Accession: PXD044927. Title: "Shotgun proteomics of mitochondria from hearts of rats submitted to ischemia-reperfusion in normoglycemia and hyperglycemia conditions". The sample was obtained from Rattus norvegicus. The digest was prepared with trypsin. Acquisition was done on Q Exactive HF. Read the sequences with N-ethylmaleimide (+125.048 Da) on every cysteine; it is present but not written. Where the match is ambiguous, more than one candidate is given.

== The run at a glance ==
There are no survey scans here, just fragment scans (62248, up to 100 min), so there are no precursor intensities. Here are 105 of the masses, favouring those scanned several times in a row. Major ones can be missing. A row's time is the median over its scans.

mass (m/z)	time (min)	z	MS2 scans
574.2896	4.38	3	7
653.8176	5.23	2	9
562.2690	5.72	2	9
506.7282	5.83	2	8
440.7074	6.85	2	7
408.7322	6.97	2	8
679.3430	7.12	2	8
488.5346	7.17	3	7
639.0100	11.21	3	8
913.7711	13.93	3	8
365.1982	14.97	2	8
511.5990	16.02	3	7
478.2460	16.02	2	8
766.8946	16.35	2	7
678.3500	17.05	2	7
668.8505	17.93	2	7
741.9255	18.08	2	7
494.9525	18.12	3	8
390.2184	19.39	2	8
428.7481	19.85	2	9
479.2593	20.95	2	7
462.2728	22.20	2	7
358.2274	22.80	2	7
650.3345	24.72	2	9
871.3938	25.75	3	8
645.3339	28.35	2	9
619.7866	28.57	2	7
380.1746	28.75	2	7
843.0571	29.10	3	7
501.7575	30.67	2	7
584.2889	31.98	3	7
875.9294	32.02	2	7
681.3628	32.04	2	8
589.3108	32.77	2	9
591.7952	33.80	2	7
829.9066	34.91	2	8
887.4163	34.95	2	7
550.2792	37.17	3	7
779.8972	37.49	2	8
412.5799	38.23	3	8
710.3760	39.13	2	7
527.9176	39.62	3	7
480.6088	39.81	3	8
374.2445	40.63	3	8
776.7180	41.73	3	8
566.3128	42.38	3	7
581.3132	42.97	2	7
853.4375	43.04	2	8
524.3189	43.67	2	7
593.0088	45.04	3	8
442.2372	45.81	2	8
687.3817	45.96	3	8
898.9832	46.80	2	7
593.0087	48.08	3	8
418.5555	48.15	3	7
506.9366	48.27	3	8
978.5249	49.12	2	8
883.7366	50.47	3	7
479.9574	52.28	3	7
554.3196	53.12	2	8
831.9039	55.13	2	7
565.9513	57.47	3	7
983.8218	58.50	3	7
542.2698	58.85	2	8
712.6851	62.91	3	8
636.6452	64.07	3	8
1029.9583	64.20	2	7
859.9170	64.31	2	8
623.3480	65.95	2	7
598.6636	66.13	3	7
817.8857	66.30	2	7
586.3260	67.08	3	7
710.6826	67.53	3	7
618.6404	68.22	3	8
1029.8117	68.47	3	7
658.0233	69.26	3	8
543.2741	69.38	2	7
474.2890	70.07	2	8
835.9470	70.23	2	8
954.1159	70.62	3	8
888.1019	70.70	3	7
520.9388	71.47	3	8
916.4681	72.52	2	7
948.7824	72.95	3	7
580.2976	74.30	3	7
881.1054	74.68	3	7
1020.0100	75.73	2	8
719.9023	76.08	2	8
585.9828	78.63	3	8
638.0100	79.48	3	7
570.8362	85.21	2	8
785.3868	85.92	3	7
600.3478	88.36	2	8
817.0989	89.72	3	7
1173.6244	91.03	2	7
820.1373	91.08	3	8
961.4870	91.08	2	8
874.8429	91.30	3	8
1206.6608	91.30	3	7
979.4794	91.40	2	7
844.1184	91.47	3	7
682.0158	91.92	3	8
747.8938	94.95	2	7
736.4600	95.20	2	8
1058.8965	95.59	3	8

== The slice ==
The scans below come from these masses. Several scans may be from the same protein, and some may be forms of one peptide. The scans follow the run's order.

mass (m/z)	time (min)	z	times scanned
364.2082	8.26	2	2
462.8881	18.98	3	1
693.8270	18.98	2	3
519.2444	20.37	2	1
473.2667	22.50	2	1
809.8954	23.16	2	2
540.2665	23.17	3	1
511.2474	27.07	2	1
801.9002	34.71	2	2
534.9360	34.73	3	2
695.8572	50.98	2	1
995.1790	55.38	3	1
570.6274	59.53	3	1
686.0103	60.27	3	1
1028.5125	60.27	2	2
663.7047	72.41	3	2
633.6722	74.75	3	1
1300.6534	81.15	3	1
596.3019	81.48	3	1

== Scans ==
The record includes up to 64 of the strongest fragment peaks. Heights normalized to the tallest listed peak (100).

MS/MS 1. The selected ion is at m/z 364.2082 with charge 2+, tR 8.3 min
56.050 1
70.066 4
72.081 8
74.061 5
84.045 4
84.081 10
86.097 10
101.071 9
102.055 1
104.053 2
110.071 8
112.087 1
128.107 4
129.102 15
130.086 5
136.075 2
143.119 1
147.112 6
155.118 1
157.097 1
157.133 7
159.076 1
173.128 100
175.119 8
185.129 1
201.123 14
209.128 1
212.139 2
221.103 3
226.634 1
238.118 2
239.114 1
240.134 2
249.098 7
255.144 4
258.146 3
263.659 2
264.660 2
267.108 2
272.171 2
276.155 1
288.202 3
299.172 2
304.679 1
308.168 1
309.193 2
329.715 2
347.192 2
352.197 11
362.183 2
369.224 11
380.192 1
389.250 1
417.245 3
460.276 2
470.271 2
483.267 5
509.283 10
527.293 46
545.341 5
Proposed sequence: TVGTPPR
Confidence: 0.99
Could also be: none found
Annotation: 173.128 is a2 | 527.293 is y5 | 129.102 is internal VG-CO | 201.123 is b2 | 352.197 is y3-NH3 | 369.224 is y3 | 509.283 is y5-H2O | 175.119 is y1 | 72.081 is V immonium | 74.061 is a1 | 255.144 is y2-NH3 | 70.066 is P immonium | 258.146 is b3 | 272.171 is y2 | 470.271 is y4 | 240.134 is b3-H2O | 112.087 is R-NH3 immonium | 159.076 is internal GT | 304.679 is y6-H2O++ | 157.097 is internal VG | 226.634 is y4-H2O++

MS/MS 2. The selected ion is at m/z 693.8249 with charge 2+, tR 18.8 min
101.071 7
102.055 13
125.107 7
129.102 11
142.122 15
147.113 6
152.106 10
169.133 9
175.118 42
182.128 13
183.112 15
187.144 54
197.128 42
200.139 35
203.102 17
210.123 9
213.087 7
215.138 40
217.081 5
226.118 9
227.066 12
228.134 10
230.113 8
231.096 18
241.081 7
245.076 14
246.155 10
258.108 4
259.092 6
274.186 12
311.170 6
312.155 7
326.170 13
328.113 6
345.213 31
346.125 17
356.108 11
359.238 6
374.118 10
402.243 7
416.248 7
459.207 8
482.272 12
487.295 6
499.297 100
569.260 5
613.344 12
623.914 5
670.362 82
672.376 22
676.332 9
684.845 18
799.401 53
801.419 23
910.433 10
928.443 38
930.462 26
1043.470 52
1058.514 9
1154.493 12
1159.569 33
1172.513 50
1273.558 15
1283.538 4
Proposed sequence: LTEDEEGNPQVR
Confidence: 0.90
Could also be: none found
Annotation: 499.297 is y4 | 670.362 is y6 | 187.144 is a2 | 799.401 is y7 | 1043.470 is y9 | 1172.513 is y10 | 175.118 is y1 | 197.128 is b2-H2O | 215.138 is b2 | 928.443 is y8 | 231.096 is internal TE | 346.125 is internal TED | 203.102 is internal TE-CO | 1273.558 is y11 | 245.076 is internal ED | 326.170 is b3-H2O | 102.055 is E immonium | 482.272 is y4-NH3 | 227.066 is internal ED-H2O | 1154.493 is y10-H2O | 274.186 is y2 | 613.344 is y5 | 356.108 is internal EDE-H2O | 374.118 is internal EDE | 910.433 is y8-H2O | 226.118 is internal PQ | 459.207 is b4 | 213.087 is internal TE-H2O | 402.243 is y3 | 241.081 is internal EE-H2O | 101.071 is Q immonium | 328.113 is internal TED-H2O | 259.092 is internal EE | 217.081 is internal ED-CO
Likely interfering peptide: QVTQEEGQQLAR, 2+, precursor 693.85. Ions: 228.134 is b2 | 246.155 is y2 | 359.238 is y3 | 487.295 is y4 | 672.376 is y6 | 801.419 is y7 | 930.462 is y8 | 1058.514 is y9 | 1159.569 is y10

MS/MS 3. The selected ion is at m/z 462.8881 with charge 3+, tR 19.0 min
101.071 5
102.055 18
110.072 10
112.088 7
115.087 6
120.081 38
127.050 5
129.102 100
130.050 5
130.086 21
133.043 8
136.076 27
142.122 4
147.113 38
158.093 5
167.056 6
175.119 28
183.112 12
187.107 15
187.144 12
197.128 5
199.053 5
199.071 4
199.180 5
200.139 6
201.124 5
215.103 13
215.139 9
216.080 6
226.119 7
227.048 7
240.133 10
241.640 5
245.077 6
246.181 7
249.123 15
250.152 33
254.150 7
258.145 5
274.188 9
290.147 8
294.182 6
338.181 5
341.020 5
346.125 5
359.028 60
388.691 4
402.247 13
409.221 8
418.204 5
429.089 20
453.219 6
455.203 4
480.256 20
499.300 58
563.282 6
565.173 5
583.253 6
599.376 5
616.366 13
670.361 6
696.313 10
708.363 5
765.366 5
The same neutral mass as scan 2, in a different charge state and at about the same time. Recurring here: that scan's b2, y1, y2, y3, y4 and y6.
Proposed sequence: LTEDEEGNPQVR
Confidence: 0.99
Could also be: none found
Annotation: 499.300 is y4 | 250.152 is y4++ | 175.119 is y1 | 102.055 is E immonium | 402.247 is y3 | 187.144 is a2 | 274.188 is y2 | 215.139 is b2 | 112.088 is R-NH3 immonium | 670.361 is y6 | 346.125 is internal TED | 197.128 is b2-H2O | 241.640 is y4-NH3++ | 158.093 is y1-NH3 | 101.071 is Q immonium

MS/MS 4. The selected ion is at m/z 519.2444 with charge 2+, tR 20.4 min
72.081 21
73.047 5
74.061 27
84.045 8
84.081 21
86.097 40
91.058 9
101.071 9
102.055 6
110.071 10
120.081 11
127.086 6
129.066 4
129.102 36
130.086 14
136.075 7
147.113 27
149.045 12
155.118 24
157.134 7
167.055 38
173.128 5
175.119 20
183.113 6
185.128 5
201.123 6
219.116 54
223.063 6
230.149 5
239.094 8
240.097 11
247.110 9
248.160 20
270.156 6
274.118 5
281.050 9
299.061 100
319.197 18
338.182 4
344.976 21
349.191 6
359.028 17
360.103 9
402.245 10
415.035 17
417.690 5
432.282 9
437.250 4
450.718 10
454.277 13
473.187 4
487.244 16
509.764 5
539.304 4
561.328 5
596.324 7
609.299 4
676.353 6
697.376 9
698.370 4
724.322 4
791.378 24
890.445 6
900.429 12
Proposed sequence: M[Oxidation]VDDELATK
Confidence: 0.99
Could also be: none found
Annotation: 219.116 is a2 | 86.097 is L/I immonium | 129.102 is y1-H2O | 147.113 is y1 | 74.061 is T immonium | 791.378 is y7 | 72.081 is V immonium | 84.081 is K-NH3 immonium | 248.160 is y2 | 319.197 is y3 | 487.244 is p-CH4SO++ | 130.086 is y1-NH3 | 432.282 is y4 | 360.103 is internal DDE | 247.110 is b2 | 84.045 is E-H2O immonium | 676.353 is y6 | 183.113 is b2-CH4SO | 890.445 is y8 | 102.055 is E immonium | 561.328 is y5 | 230.149 is y2-H2O | 473.187 is internal DDEL

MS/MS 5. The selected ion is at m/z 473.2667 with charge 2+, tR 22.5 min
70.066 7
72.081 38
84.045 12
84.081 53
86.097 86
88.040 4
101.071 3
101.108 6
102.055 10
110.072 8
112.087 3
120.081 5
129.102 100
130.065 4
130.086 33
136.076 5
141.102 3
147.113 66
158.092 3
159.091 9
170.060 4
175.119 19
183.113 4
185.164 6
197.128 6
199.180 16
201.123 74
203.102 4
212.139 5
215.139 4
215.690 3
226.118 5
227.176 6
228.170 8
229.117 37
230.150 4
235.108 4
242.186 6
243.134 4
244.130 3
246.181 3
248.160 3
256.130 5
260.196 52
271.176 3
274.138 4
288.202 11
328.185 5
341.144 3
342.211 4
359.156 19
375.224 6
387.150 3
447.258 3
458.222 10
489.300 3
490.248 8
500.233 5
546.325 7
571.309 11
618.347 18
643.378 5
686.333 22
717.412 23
Proposed sequence: DLVKDDIK
Confidence: 0.99
Could also be: none found
Annotation: 129.102 is y1-H2O | 86.097 is L/I immonium | 201.123 is a2 | 147.113 is y1 | 84.081 is K-NH3 immonium | 260.196 is y2 | 72.081 is V immonium | 229.117 is b2 | 130.086 is y1-NH3 | 717.412 is y6 | 686.333 is b6 | 359.156 is internal KDD | 618.347 is y5 | 571.309 is b5 | 458.222 is internal VKDD | 228.170 is internal VK | 490.248 is y4 | 242.186 is y2-H2O | 375.224 is y3 | 101.108 is K immonium | 328.185 is b3 | 88.040 is a1 | 244.130 is internal KD

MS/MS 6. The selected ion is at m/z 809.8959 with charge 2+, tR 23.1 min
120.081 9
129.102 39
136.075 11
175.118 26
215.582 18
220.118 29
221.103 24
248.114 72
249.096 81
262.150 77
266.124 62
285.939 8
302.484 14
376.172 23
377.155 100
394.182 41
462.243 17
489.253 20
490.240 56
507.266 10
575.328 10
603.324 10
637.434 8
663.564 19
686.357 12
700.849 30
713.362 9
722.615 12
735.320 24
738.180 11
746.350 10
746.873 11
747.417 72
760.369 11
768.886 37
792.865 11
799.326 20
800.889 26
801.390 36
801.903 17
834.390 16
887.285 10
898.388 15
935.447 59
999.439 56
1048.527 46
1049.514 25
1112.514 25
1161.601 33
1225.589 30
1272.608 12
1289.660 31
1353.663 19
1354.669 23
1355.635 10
Proposed sequence: QHQLITVTM[Oxidation]SSDSR
Confidence: 0.99
Could also be: none found
Annotation: 377.155 is b3-NH3 | 249.096 is b2-NH3 | 262.150 is y2 | 248.114 is b2-H2O | 266.124 is b2 | 490.240 is b4-NH3 | 999.439 is y9 | 1048.527 is y10-CH4SO | 394.182 is b3 | 801.390 is p-H2O++ isotope | 1161.601 is y11-CH4SO | 1289.660 is y12-CH4SO | 800.889 is p-H2O++ | 175.118 is y1 | 1112.514 is y10 | 735.320 is y7-CH4SO | 1354.669 is y12 isotope | 376.172 is b3-H2O | 489.253 is b4-H2O | 799.326 is y7 | 1353.663 is y12 | 834.390 is y8-CH4SO | 898.388 is y8 | 507.266 is b4 | 603.324 is b5-NH3

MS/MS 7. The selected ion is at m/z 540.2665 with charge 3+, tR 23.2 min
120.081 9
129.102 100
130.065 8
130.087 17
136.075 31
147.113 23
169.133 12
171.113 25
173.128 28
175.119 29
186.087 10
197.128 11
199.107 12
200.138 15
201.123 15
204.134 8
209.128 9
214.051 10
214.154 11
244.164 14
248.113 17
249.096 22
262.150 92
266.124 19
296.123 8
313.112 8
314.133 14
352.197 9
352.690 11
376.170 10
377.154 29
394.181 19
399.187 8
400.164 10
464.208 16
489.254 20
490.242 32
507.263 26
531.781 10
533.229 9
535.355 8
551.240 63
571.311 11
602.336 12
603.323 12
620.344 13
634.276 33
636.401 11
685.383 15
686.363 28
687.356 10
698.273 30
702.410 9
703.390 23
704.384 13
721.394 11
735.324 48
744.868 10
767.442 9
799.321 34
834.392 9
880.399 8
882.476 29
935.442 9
The same neutral mass as scan 6, in a different charge state and at about the same time. The peaks in common include scan 6's b2, b3, b4, y1, y2 and y7.
Proposed sequence: QHQLITVTM[Oxidation]SSDSR
Confidence: 0.99
Could also be: none found
Annotation: 262.150 is y2 | 551.240 is y5 | 735.324 is y7-CH4SO | 799.321 is y7 | 634.276 is y6-CH4SO | 490.242 is b4-NH3 | 698.273 is y6 | 377.154 is b3-NH3 | 175.119 is y1 | 173.128 is internal TV-CO | 507.263 is b4 | 703.390 is b6-H2O | 249.096 is b2-NH3 | 489.254 is b4-H2O | 394.181 is b3 | 266.124 is b2 | 248.113 is b2-H2O | 464.208 is y4 | 201.123 is internal TV | 620.344 is b5 | 603.323 is b5-NH3 | 602.336 is b5-H2O | 721.394 is b6 | 352.690 is b6-NH3++ | 400.164 is y7++ | 376.170 is b3-H2O | 935.442 is y9-CH4SO | 834.392 is y8-CH4SO | 352.197 is b6-H2O++ | 533.229 is y5-H2O

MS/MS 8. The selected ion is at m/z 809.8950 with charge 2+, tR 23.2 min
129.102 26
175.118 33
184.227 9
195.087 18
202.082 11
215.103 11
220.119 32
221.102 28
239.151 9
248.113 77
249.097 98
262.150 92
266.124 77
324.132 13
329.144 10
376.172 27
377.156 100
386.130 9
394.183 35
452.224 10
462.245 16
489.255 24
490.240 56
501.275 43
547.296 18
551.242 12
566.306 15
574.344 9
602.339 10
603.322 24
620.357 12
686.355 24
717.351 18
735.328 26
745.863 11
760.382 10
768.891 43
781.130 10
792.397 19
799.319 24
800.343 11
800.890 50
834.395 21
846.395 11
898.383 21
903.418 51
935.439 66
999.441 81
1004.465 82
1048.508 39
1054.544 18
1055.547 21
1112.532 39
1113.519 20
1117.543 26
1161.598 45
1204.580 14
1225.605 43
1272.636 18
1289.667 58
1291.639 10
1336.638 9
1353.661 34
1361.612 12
Same precursor as scan 6 and at about the same time. The peaks in common include that scan's b3, y1, y2, y7, y8, y9, y10 and y12.
Proposed sequence: QHQLITVTM[Oxidation]SSDSR
Confidence: 0.99
Could also be: none found
Annotation: 377.156 is b3-NH3 | 249.097 is b2-NH3 | 262.150 is y2 | 999.441 is y9 | 266.124 is b2 | 248.113 is b2-H2O | 935.439 is y9-CH4SO | 1289.667 is y12-CH4SO | 490.240 is b4-NH3 | 800.890 is p-H2O++ | 1225.605 is y11 | 1112.532 is y10 | 394.183 is b3 | 1353.661 is y12 | 175.118 is y1 | 376.172 is b3-H2O | 735.328 is y7-CH4SO | 489.255 is b4-H2O | 799.319 is y7 | 603.322 is b5-NH3 | 898.383 is y8 | 834.395 is y8-CH4SO | 551.242 is y5 | 620.357 is b5 | 745.863 is y13++ | 602.339 is b5-H2O | 1336.638 is y12-NH3
Likely interfering peptide: VDNSSLTGESEPQTR, 2+, precursor 810.38. Ions: 215.103 is b2 | 329.144 is b3 | 501.275 is y4 | 717.351 is y6 | 846.395 is y7 | 903.418 is y8 | 1004.465 is y9 | 1117.543 is y10 | 1204.580 is y11

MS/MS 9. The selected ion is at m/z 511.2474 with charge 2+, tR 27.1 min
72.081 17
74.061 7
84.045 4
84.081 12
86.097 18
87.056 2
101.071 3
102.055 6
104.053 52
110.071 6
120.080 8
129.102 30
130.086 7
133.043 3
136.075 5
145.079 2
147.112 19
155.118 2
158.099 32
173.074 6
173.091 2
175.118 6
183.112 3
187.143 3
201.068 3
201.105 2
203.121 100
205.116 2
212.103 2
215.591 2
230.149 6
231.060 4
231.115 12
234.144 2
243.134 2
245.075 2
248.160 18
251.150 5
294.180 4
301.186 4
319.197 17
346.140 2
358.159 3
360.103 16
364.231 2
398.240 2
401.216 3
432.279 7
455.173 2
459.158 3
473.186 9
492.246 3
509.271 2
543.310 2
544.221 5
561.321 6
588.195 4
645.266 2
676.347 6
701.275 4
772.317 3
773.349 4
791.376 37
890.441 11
Relative to scan 4, the neutral mass is about 15.99 Da lighter. The peaks in common include that scan's y1, y2, y3, y4, y5, y6, y7 and y8. Shifted by that mass: that scan's b2 to 231.115.
Proposed sequence: MVDDELATK
Confidence: 0.99
Could also be: none found
Annotation: 203.121 is a2 | 104.053 is M immonium | 791.376 is y7 | 129.102 is y1-H2O | 147.112 is y1 | 248.160 is y2 | 86.097 is L/I immonium | 72.081 is V immonium | 319.197 is y3 | 360.103 is internal DDE | 84.081 is K-NH3 immonium | 231.115 is b2 | 890.441 is y8 | 473.186 is internal DDEL | 74.061 is T immonium | 432.279 is y4 | 130.086 is y1-NH3 | 230.149 is y2-H2O | 676.347 is y6 | 561.321 is y5 | 102.055 is E immonium | 231.060 is internal DD | 84.045 is E-H2O immonium | 301.186 is y3-H2O | 358.159 is internal DEL | 245.075 is internal DE | 243.134 is internal EL | 346.140 is b3 | 173.091 is internal AT | 543.310 is y5-H2O

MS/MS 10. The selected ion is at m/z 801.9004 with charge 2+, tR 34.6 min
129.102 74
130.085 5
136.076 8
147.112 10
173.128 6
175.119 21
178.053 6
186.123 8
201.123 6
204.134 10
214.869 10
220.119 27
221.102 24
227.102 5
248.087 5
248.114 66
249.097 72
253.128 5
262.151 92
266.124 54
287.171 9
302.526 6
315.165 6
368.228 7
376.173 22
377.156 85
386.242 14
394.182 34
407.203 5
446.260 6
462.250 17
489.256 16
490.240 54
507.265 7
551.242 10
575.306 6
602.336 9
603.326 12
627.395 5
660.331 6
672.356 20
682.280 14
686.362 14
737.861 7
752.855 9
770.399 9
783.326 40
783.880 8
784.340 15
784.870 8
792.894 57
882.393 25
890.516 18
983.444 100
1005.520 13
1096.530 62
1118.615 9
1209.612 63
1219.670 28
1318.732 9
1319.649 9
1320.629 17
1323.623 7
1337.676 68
Compared with scan 8, this peptide measures about 15.99 Da lighter. The peaks in common include scan 8's b2, b3, y1, y2 and y5. Shifted by that mass: that scan's y7 to 783.326, y8 to 882.393, y9 to 983.444, y10 to 1096.530, y11 to 1209.612.
Proposed sequence: QHQLITVTMSSDSR
Confidence: 0.99
Could also be: none found
Annotation: 983.444 is y9 | 262.151 is y2 | 377.156 is b3-NH3 | 249.097 is b2-NH3 | 1337.676 is y12 | 248.114 is b2-H2O | 1209.612 is y11 | 1096.530 is y10 | 792.894 is p-H2O++ | 266.124 is b2 | 490.240 is b4-NH3 | 783.326 is y7 | 394.182 is b3 | 882.393 is y8 | 376.173 is b3-H2O | 175.119 is y1 | 1320.629 is y12-NH3 | 489.256 is b4-H2O | 682.280 is y6 | 603.326 is b5-NH3 | 551.242 is y5 | 602.336 is b5-H2O | 1319.649 is y12-H2O | 507.265 is b4 | 737.861 is y13++ | 1323.623 is b12-H2O | 173.128 is internal TV-CO | 201.123 is internal TV | 660.331 is y12-H2O++

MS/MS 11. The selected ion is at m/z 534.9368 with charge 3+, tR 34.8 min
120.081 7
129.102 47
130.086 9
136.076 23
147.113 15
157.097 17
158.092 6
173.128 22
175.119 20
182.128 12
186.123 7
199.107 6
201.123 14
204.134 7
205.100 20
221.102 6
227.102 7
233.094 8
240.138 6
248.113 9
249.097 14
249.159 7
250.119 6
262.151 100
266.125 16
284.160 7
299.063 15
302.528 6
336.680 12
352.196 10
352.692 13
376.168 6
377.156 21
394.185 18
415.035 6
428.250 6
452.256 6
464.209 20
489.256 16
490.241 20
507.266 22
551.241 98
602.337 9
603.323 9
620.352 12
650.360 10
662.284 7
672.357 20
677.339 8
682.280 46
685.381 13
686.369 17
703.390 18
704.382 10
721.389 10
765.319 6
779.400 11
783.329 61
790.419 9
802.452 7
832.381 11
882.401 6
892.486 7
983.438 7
The same neutral mass as scan 10, at another charge and at about the same time. Recurring here: that scan's b4, y1, y2, y5, y6, y7, y8 and y9.
Proposed sequence: QHQLITVTMSSDSR
Confidence: 0.99
Could also be: none found
Annotation: 262.151 is y2 | 551.241 is y5 | 783.329 is y7 | 682.280 is y6 | 507.266 is b4 | 173.128 is internal TV-CO | 377.156 is b3-NH3 | 464.209 is y4 | 490.241 is b4-NH3 | 175.119 is y1 | 205.100 is internal TM-CO | 394.185 is b3 | 703.390 is b6-H2O | 266.125 is b2 | 489.256 is b4-H2O | 249.097 is b2-NH3 | 201.123 is internal TV | 352.692 is b6-NH3++ | 620.352 is b5 | 704.382 is b6-NH3 | 721.389 is b6 | 352.196 is b6-H2O++ | 603.323 is b5-NH3 | 602.337 is b5-H2O | 248.113 is b2-H2O | 233.094 is internal TM | 983.438 is y9 | 802.452 is b7-H2O | 376.168 is b3-H2O | 158.092 is y1-NH3 | 765.319 is y7-H2O | 452.256 is b8-H2O++ | 882.401 is y8

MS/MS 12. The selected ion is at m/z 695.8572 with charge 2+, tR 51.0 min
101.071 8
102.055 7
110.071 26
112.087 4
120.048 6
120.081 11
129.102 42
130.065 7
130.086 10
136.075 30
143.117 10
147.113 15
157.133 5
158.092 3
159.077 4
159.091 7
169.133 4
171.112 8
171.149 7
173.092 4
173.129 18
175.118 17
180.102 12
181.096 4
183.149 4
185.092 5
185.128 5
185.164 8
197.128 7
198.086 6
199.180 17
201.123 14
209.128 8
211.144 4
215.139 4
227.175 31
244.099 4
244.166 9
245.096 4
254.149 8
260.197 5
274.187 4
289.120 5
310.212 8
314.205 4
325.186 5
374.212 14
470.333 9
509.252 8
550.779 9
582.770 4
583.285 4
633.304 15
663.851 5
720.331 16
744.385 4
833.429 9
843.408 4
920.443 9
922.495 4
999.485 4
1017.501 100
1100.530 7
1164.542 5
Proposed sequence: ILM[Oxidation]PSLSPTMER
Confidence: 0.99
Could also be: none found
Annotation: 1017.501 is y9 | 227.175 is b2 | 175.118 is y1 | 199.180 is a2 | 720.331 is y6 | 633.304 is y5 | 374.212 is b3 | 920.443 is y8 | 833.429 is y7 | 310.212 is b3-CH4SO | 509.252 is y9++ | 1100.530 is y10-CH4SO | 102.055 is E immonium | 1164.542 is y10 | 582.770 is y10++ | 999.485 is y9-H2O | 112.087 is R-NH3 immonium | 158.092 is y1-NH3

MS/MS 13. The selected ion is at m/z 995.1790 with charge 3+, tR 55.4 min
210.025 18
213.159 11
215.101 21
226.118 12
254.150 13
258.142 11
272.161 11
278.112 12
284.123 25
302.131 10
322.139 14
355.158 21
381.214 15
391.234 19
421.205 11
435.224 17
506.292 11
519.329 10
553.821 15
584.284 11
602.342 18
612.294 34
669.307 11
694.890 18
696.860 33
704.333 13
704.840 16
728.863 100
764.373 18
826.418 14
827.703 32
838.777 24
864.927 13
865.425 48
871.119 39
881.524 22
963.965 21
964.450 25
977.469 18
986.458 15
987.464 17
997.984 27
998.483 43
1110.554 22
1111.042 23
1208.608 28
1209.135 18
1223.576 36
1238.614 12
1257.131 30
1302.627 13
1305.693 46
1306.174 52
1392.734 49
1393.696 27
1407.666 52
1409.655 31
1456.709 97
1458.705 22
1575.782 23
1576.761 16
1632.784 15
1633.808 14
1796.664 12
Proposed sequence: DVSAPPPVPKPPAPPQPSPQTQTPCPAR picked at isotope +1
Confidence: 0.90
Could also be: none found
Annotation: 1407.666 is y12 | 865.425 is y15++ | 1305.693 is y24++ | 998.483 is y8 | 1223.576 is y10 | 612.294 is y10++ | 1257.131 is y23++ | 1208.608 is y22++ | 997.984 is y18++ | 284.123 is b3-H2O | 1110.554 is y20++ | 355.158 is b4-H2O | 215.101 is b2 | 391.234 is internal PPPV | 704.840 is y12++ isotope | 1632.784 is y14 | 704.333 is y12++ | 258.142 is internal VSA | 302.131 is b3 | 519.329 is internal PPVPK

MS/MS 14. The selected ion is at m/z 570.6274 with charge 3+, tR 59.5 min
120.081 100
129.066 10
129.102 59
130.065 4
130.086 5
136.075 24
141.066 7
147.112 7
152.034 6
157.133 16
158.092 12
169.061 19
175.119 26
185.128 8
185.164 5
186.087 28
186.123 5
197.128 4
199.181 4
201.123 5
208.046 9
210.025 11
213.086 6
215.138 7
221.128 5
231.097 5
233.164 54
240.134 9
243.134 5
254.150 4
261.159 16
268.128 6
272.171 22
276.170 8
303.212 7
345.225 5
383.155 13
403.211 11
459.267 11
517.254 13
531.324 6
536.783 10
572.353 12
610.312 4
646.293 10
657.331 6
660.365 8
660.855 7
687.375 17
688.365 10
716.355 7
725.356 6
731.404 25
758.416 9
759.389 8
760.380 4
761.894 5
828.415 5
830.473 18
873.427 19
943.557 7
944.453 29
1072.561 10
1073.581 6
Proposed sequence: FLETFKANLENPMR
Confidence: 0.99
Could also be: none found
Annotation: 120.081 is F immonium | 233.164 is a2 | 944.453 is y8 | 175.119 is y1 | 873.427 is y7 | 261.159 is b2 | 517.254 is y4 | 158.092 is y1-NH3 | 403.211 is y3 | 1072.561 is y9 | 646.293 is y5 | 536.783 is y9++ | 759.389 is y6 | 276.170 is internal FK | 716.355 is y12-H2O++ | 215.138 is internal LE-CO | 213.086 is internal ET-H2O | 725.356 is y12++ | 231.097 is internal ET | 243.134 is internal LE | 610.312 is y10++
Likely interfering peptide: GQFSTDELVAEVEKR, 3+, precursor 569.96. Ions: 186.087 is b2 | 303.212 is y2 | 531.324 is y4 | 660.365 is y5 | 731.404 is y6 | 830.473 is y7 | 943.557 is y8

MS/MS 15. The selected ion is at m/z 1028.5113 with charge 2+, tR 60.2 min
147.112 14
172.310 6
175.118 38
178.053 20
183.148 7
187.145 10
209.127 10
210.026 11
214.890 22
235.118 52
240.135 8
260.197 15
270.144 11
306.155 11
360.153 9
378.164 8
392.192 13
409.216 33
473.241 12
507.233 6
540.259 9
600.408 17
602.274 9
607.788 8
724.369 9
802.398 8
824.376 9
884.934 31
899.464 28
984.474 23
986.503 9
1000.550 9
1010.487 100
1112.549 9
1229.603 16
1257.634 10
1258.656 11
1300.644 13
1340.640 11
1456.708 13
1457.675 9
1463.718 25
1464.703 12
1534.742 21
Proposed sequence: STVPHAYATANCDLGAVLK
Confidence: 0.90
Could also be: none found
Annotation: 884.934 is y16++ | 1463.718 is y13 | 1534.742 is y14 | 600.408 is y6 | 1229.603 is y11 | 260.197 is y2 | 147.112 is y1 | 1300.644 is y12 | 306.155 is internal PHA | 270.144 is b3-H2O

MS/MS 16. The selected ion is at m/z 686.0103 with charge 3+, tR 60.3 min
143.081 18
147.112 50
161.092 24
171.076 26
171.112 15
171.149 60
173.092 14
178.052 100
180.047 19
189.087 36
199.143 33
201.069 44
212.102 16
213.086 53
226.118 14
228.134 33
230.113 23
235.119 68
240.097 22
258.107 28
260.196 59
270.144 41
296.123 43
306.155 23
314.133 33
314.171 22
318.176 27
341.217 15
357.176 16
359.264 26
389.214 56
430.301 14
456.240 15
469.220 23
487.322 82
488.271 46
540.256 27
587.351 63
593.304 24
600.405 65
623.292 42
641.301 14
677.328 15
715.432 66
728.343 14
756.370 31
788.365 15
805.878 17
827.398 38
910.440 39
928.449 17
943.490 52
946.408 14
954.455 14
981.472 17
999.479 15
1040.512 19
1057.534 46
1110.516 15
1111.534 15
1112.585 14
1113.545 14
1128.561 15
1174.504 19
The same neutral mass as scan 15, at another charge and at about the same time. Shared peaks include scan 15's y1, y2 and y6.
Proposed sequence: STVPHAYATANCDLGAVLK
Confidence: 0.99
Could also be: none found
Annotation: 487.322 is y5 | 235.119 is internal PH | 715.432 is y7 | 600.405 is y6 | 260.196 is y2 | 943.490 is y8 | 147.112 is y1 | 1057.534 is y9 | 270.144 is b3-H2O | 910.440 is b9-H2O | 827.398 is b8 | 189.087 is b2 | 228.134 is internal GAV | 756.370 is b7 | 540.256 is internal PHAYA | 359.264 is y3 | 171.076 is b2-H2O | 161.092 is a2 | 593.304 is b6 | 306.155 is internal PHA | 469.220 is internal PHAY | 1040.512 is y9-NH3 | 928.449 is b9 | 981.472 is b10-H2O | 357.176 is internal DLGA | 341.217 is internal LGAV | 1111.534 is y10-NH3 | 171.112 is internal LG | 999.479 is b10 | 1128.561 is y10 | 173.092 is internal AT | 641.301 is internal PHAYAT | 430.301 is y4

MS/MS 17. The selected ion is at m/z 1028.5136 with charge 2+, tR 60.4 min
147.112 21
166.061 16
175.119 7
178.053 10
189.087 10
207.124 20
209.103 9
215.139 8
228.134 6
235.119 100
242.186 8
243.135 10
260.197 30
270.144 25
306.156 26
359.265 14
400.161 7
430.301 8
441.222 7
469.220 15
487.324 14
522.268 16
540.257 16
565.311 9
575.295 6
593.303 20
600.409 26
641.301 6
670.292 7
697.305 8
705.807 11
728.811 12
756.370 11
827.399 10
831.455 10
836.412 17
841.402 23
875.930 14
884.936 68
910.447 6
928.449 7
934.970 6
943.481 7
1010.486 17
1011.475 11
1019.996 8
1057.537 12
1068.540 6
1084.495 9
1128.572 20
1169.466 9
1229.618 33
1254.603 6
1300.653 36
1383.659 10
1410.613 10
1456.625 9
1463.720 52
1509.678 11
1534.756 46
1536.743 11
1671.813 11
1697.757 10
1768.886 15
The same neutral mass as scan 16, in a different charge state and at about the same time. The peaks in common include scan 16's y2, y3, y4, y5, y6, y8, y9 and y10.
Proposed sequence: STVPHAYATANCDLGAVLK
Confidence: 0.99
Could also be: none found
Annotation: 235.119 is internal PH | 884.936 is y16++ | 1463.720 is y13 | 1534.756 is y14 | 1300.653 is y12 | 1229.618 is y11 | 260.197 is y2 | 306.156 is internal PHA | 600.409 is y6 | 270.144 is b3-H2O | 147.112 is y1 | 593.303 is b6 | 207.124 is internal PH-CO | 1128.572 is y10 | 836.412 is y15++ | 522.268 is b5 | 540.257 is internal PHAYA | 1768.886 is y16 | 469.220 is internal PHAY | 875.930 is y16-H2O++ | 487.324 is y5 | 359.265 is y3 | 1057.537 is y9 | 728.811 is b13++ | 756.370 is b7 | 1671.813 is y15 | 1697.757 is b16 | 827.399 is b8 | 189.087 is b2 | 565.311 is a6 | 1456.625 is b13 | 209.103 is internal HA | 242.186 is y2-H2O | 1019.996 is p-NH3++ | 430.301 is y4 | 928.449 is b9 | 943.481 is y8 | 575.295 is b6-H2O | 228.134 is internal GAV | 641.301 is internal PHAYAT | 910.447 is b9-H2O

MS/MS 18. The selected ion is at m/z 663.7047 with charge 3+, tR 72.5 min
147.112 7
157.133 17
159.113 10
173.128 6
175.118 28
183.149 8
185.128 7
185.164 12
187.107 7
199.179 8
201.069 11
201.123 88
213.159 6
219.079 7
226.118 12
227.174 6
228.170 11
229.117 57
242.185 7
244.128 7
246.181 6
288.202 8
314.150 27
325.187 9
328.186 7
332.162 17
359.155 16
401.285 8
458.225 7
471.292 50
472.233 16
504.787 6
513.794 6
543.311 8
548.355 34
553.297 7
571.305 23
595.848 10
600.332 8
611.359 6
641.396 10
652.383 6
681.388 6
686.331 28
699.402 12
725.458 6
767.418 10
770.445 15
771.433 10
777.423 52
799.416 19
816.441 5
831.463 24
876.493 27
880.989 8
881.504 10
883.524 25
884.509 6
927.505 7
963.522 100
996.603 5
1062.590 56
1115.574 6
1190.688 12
Compared with scan 5, the neutral mass is about 1043.57 Da heavier. The peaks in common include that scan's b2, b3, b5 and b6. Shifted by that mass: scan 5's y1 to 1190.688 (y10 here).
Proposed sequence: DLVKDDIKVSVNDFIIR
Confidence: 0.99
Could also be: none found
Annotation: 963.522 is y8 | 201.123 is a2 | 229.117 is b2 | 1062.590 is y9 | 777.423 is y6 | 548.355 is y4 | 686.331 is b6 | 175.118 is y1 | 876.493 is y7 | 831.463 is y14++ | 571.305 is b5 | 799.416 is b7 | 359.155 is internal KDD | 185.164 is internal LV-CO | 1190.688 is y10 | 228.170 is internal VK | 767.418 is y13++ | 595.848 is y10++ | 159.113 is internal VS-CO | 288.202 is y2 | 401.285 is y3 | 199.179 is internal II-CO | 880.989 is y15++ | 543.311 is a5 | 458.225 is internal VKDD | 244.128 is internal KD | 242.185 is internal IK | 328.186 is b3 | 553.297 is b5-H2O | 187.107 is internal VS | 927.505 is b8 | 652.383 is y11++ | 213.159 is internal LV | 504.787 is b9-H2O++ | 227.174 is internal II | 513.794 is b9++

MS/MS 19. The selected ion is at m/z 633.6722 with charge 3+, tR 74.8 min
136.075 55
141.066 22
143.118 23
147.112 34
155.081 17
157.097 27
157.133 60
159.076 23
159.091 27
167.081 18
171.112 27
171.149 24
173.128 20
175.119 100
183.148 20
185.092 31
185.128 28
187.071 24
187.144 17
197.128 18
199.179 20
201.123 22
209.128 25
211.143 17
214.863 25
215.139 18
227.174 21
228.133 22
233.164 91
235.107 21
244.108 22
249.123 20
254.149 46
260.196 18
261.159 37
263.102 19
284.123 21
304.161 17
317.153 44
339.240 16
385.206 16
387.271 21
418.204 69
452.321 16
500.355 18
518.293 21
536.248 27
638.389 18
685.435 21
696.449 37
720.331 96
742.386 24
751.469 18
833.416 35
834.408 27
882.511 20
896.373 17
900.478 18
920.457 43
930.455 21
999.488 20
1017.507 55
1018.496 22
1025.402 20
Compared with scan 12, this peptide measures about 508.29 Da heavier. The peaks in common include scan 12's y1, y6, y7, y8 and y9. Shifted by that mass: that scan's b3 to 882.511 (b8 here).
Proposed sequence: ADPIKILMPSLSPTMER
Confidence: 0.99
Could also be: none found
Annotation: 175.119 is y1 | 720.331 is y6 | 1017.507 is y9 | 254.149 is b5-H2O++ | 317.153 is y5++ | 920.457 is y8 | 696.449 is internal PIKILM | 833.416 is y7 | 536.248 is y4 | 187.071 is b2 | 159.076 is a2 | 284.123 is b3 | 999.488 is y9-H2O | 882.511 is b8 | 638.389 is b6 | 751.469 is b7 | 304.161 is y2 | 385.206 is internal PSLS | 339.240 is internal PIK | 452.321 is internal PIKI

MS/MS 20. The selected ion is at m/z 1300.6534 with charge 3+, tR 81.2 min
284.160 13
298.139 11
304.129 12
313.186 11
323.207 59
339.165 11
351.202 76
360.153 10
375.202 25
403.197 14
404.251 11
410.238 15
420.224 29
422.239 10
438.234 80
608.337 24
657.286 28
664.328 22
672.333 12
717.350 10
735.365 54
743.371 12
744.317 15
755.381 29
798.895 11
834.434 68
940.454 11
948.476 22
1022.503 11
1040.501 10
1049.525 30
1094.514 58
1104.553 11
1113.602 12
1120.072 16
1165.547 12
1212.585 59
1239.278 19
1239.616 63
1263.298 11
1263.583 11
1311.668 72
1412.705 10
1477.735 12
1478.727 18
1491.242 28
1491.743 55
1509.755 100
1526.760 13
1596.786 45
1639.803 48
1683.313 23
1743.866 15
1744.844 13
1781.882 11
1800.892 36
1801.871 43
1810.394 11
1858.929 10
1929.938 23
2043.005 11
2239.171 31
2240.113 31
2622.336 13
Proposed sequence: [Acetyl]-AAPGPVSPEAPFDPSKAPVIEGFSPTVYTNPEGFKEK
Confidence: 0.90
Could also be: [Acetyl]-AAPGVPSPEAPFDPSKAPVIEGFSPTVYTNPEGFKEK, 0.10
The order of two neighbouring residues is in doubt.
Annotation, taking the likeliest candidate: 1509.755 is y13 | 438.234 is internal PGPVS | 351.202 is internal PGPV | 1311.668 is y11 | 834.434 is y7 | 1239.616 is y35+++ isotope | 1212.585 is y10 | 1491.743 is y13-H2O | 1639.803 is y30++ | 1596.786 is y14 | 1800.892 is y16 | 1049.525 is y9 | 755.381 is y13++ | 657.286 is internal PEAPFD | 1491.242 is y27++ | 608.337 is y5 | 1929.938 is y17 | 1683.313 is y31++ | 948.476 is y8 | 1239.278 is y35+++ | 1120.072 is y20++ | 1743.866 is y15 | 1526.760 is y28++ | 2622.336 is y24 | 284.160 is internal PVS | 672.333 is internal PFDPSK | 339.165 is b4 | 313.186 is internal PSK | 2043.005 is y18 | 298.139 is internal PEA | 404.251 is y3 | 798.895 is y14++ | 1412.705 is y12 | 360.153 is internal PFD

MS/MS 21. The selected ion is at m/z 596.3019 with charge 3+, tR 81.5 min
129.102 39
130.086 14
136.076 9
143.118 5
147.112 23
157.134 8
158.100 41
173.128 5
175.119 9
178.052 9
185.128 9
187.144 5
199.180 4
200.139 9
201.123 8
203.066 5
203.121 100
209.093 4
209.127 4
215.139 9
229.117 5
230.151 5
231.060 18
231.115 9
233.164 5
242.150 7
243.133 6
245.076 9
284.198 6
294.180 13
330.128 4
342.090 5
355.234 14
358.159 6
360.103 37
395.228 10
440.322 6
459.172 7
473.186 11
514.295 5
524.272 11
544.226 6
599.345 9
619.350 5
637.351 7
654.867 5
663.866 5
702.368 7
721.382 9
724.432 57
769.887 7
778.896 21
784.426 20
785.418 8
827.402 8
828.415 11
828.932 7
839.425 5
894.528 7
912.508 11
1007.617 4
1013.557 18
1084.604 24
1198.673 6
Compared with scan 9, this peptide measures about 765.40 Da heavier. Shared peaks include that scan's b2 and y1. Shifted by that mass: scan 9's y2 to 1013.557 (y8 here), y3 to 1084.604 (y9 here).
Proposed sequence: MVDDELATKFLETFK
Confidence: 0.99
Could also be: none found
Annotation: 203.121 is a2 | 129.102 is y1-H2O | 360.103 is internal DDE | 1084.604 is y9 | 147.112 is y1 | 778.896 is y13++ | 784.426 is y6 | 1013.557 is y8 | 231.060 is internal DD | 130.086 is y1-NH3 | 294.180 is y2 | 524.272 is y4 | 473.186 is internal DDEL | 912.508 is y7 | 828.415 is y14++ | 395.228 is y3 | 185.128 is internal LA | 215.139 is internal EL-CO | 231.115 is b2 | 245.076 is internal DE | 721.382 is y12++ | 599.345 is y10++ | 157.134 is internal LA-CO | 637.351 is y5 | 769.887 is y13-H2O++ | 459.172 is internal VDDE | 243.133 is internal EL | 358.159 is internal DEL | 663.866 is y11++ | 342.090 is internal DDE-H2O | 619.350 is y5-H2O | 230.151 is internal TK | 654.867 is y11-H2O++ | 203.066 is internal DD-CO | 330.128 is internal VDD

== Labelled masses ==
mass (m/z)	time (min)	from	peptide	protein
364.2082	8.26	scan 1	TVGTPPR	Pdhx
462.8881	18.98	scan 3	LTEDEEGNPQVR	Pdhx
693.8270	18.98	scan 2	LTEDEEGNPQVR	Pdhx
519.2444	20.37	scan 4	M[Oxidation]VDDELATK	Pdhx
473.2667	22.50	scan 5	DLVKDDIK	Pdhx
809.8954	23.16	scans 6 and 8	QHQLITVTM[Oxidation]SSDSR	Pdhx
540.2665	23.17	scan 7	QHQLITVTM[Oxidation]SSDSR	Pdhx
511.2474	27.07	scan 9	MVDDELATK	Pdhx
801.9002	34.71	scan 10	QHQLITVTMSSDSR	Pdhx
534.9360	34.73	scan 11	QHQLITVTMSSDSR	Pdhx
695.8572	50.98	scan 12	ILM[Oxidation]PSLSPTMER	Pdhx
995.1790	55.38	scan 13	DVSAPPPVPKPPAPPQPSPQTQTPCPAR picked at isotope +1	Pdhx
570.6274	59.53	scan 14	FLETFKANLENPMR	Pdhx
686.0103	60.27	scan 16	STVPHAYATANCDLGAVLK	Pdhx
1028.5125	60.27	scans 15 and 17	STVPHAYATANCDLGAVLK	Pdhx
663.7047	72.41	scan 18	DLVKDDIKVSVNDFIIR	Pdhx
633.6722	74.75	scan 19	ADPIKILMPSLSPTMER	Pdhx
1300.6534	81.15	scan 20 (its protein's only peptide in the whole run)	[Acetyl]-AAPGPVSPEAPFDPSKAPVIEGFSPTVYTNPEGFKEK	Higd2a (rests on one peptide)
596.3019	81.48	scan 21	MVDDELATKFLETFK	Pdhx

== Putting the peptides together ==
- Scans 1, 2, 3, 4, 5, 6, 7, 8, 9, 10, 11, 12, 13, 14, 15, 16, 17, 18, 19 and 21: 12 peptides of Dihydrolipoamide acetyltransferase component of pyruvate dehydrogenase complex (Pdhx, A0ABK0LDD1). These scans cover residues 86-102, 178-205, 209-215, 330-348, 352-368 and 485-533 of its 535 residues.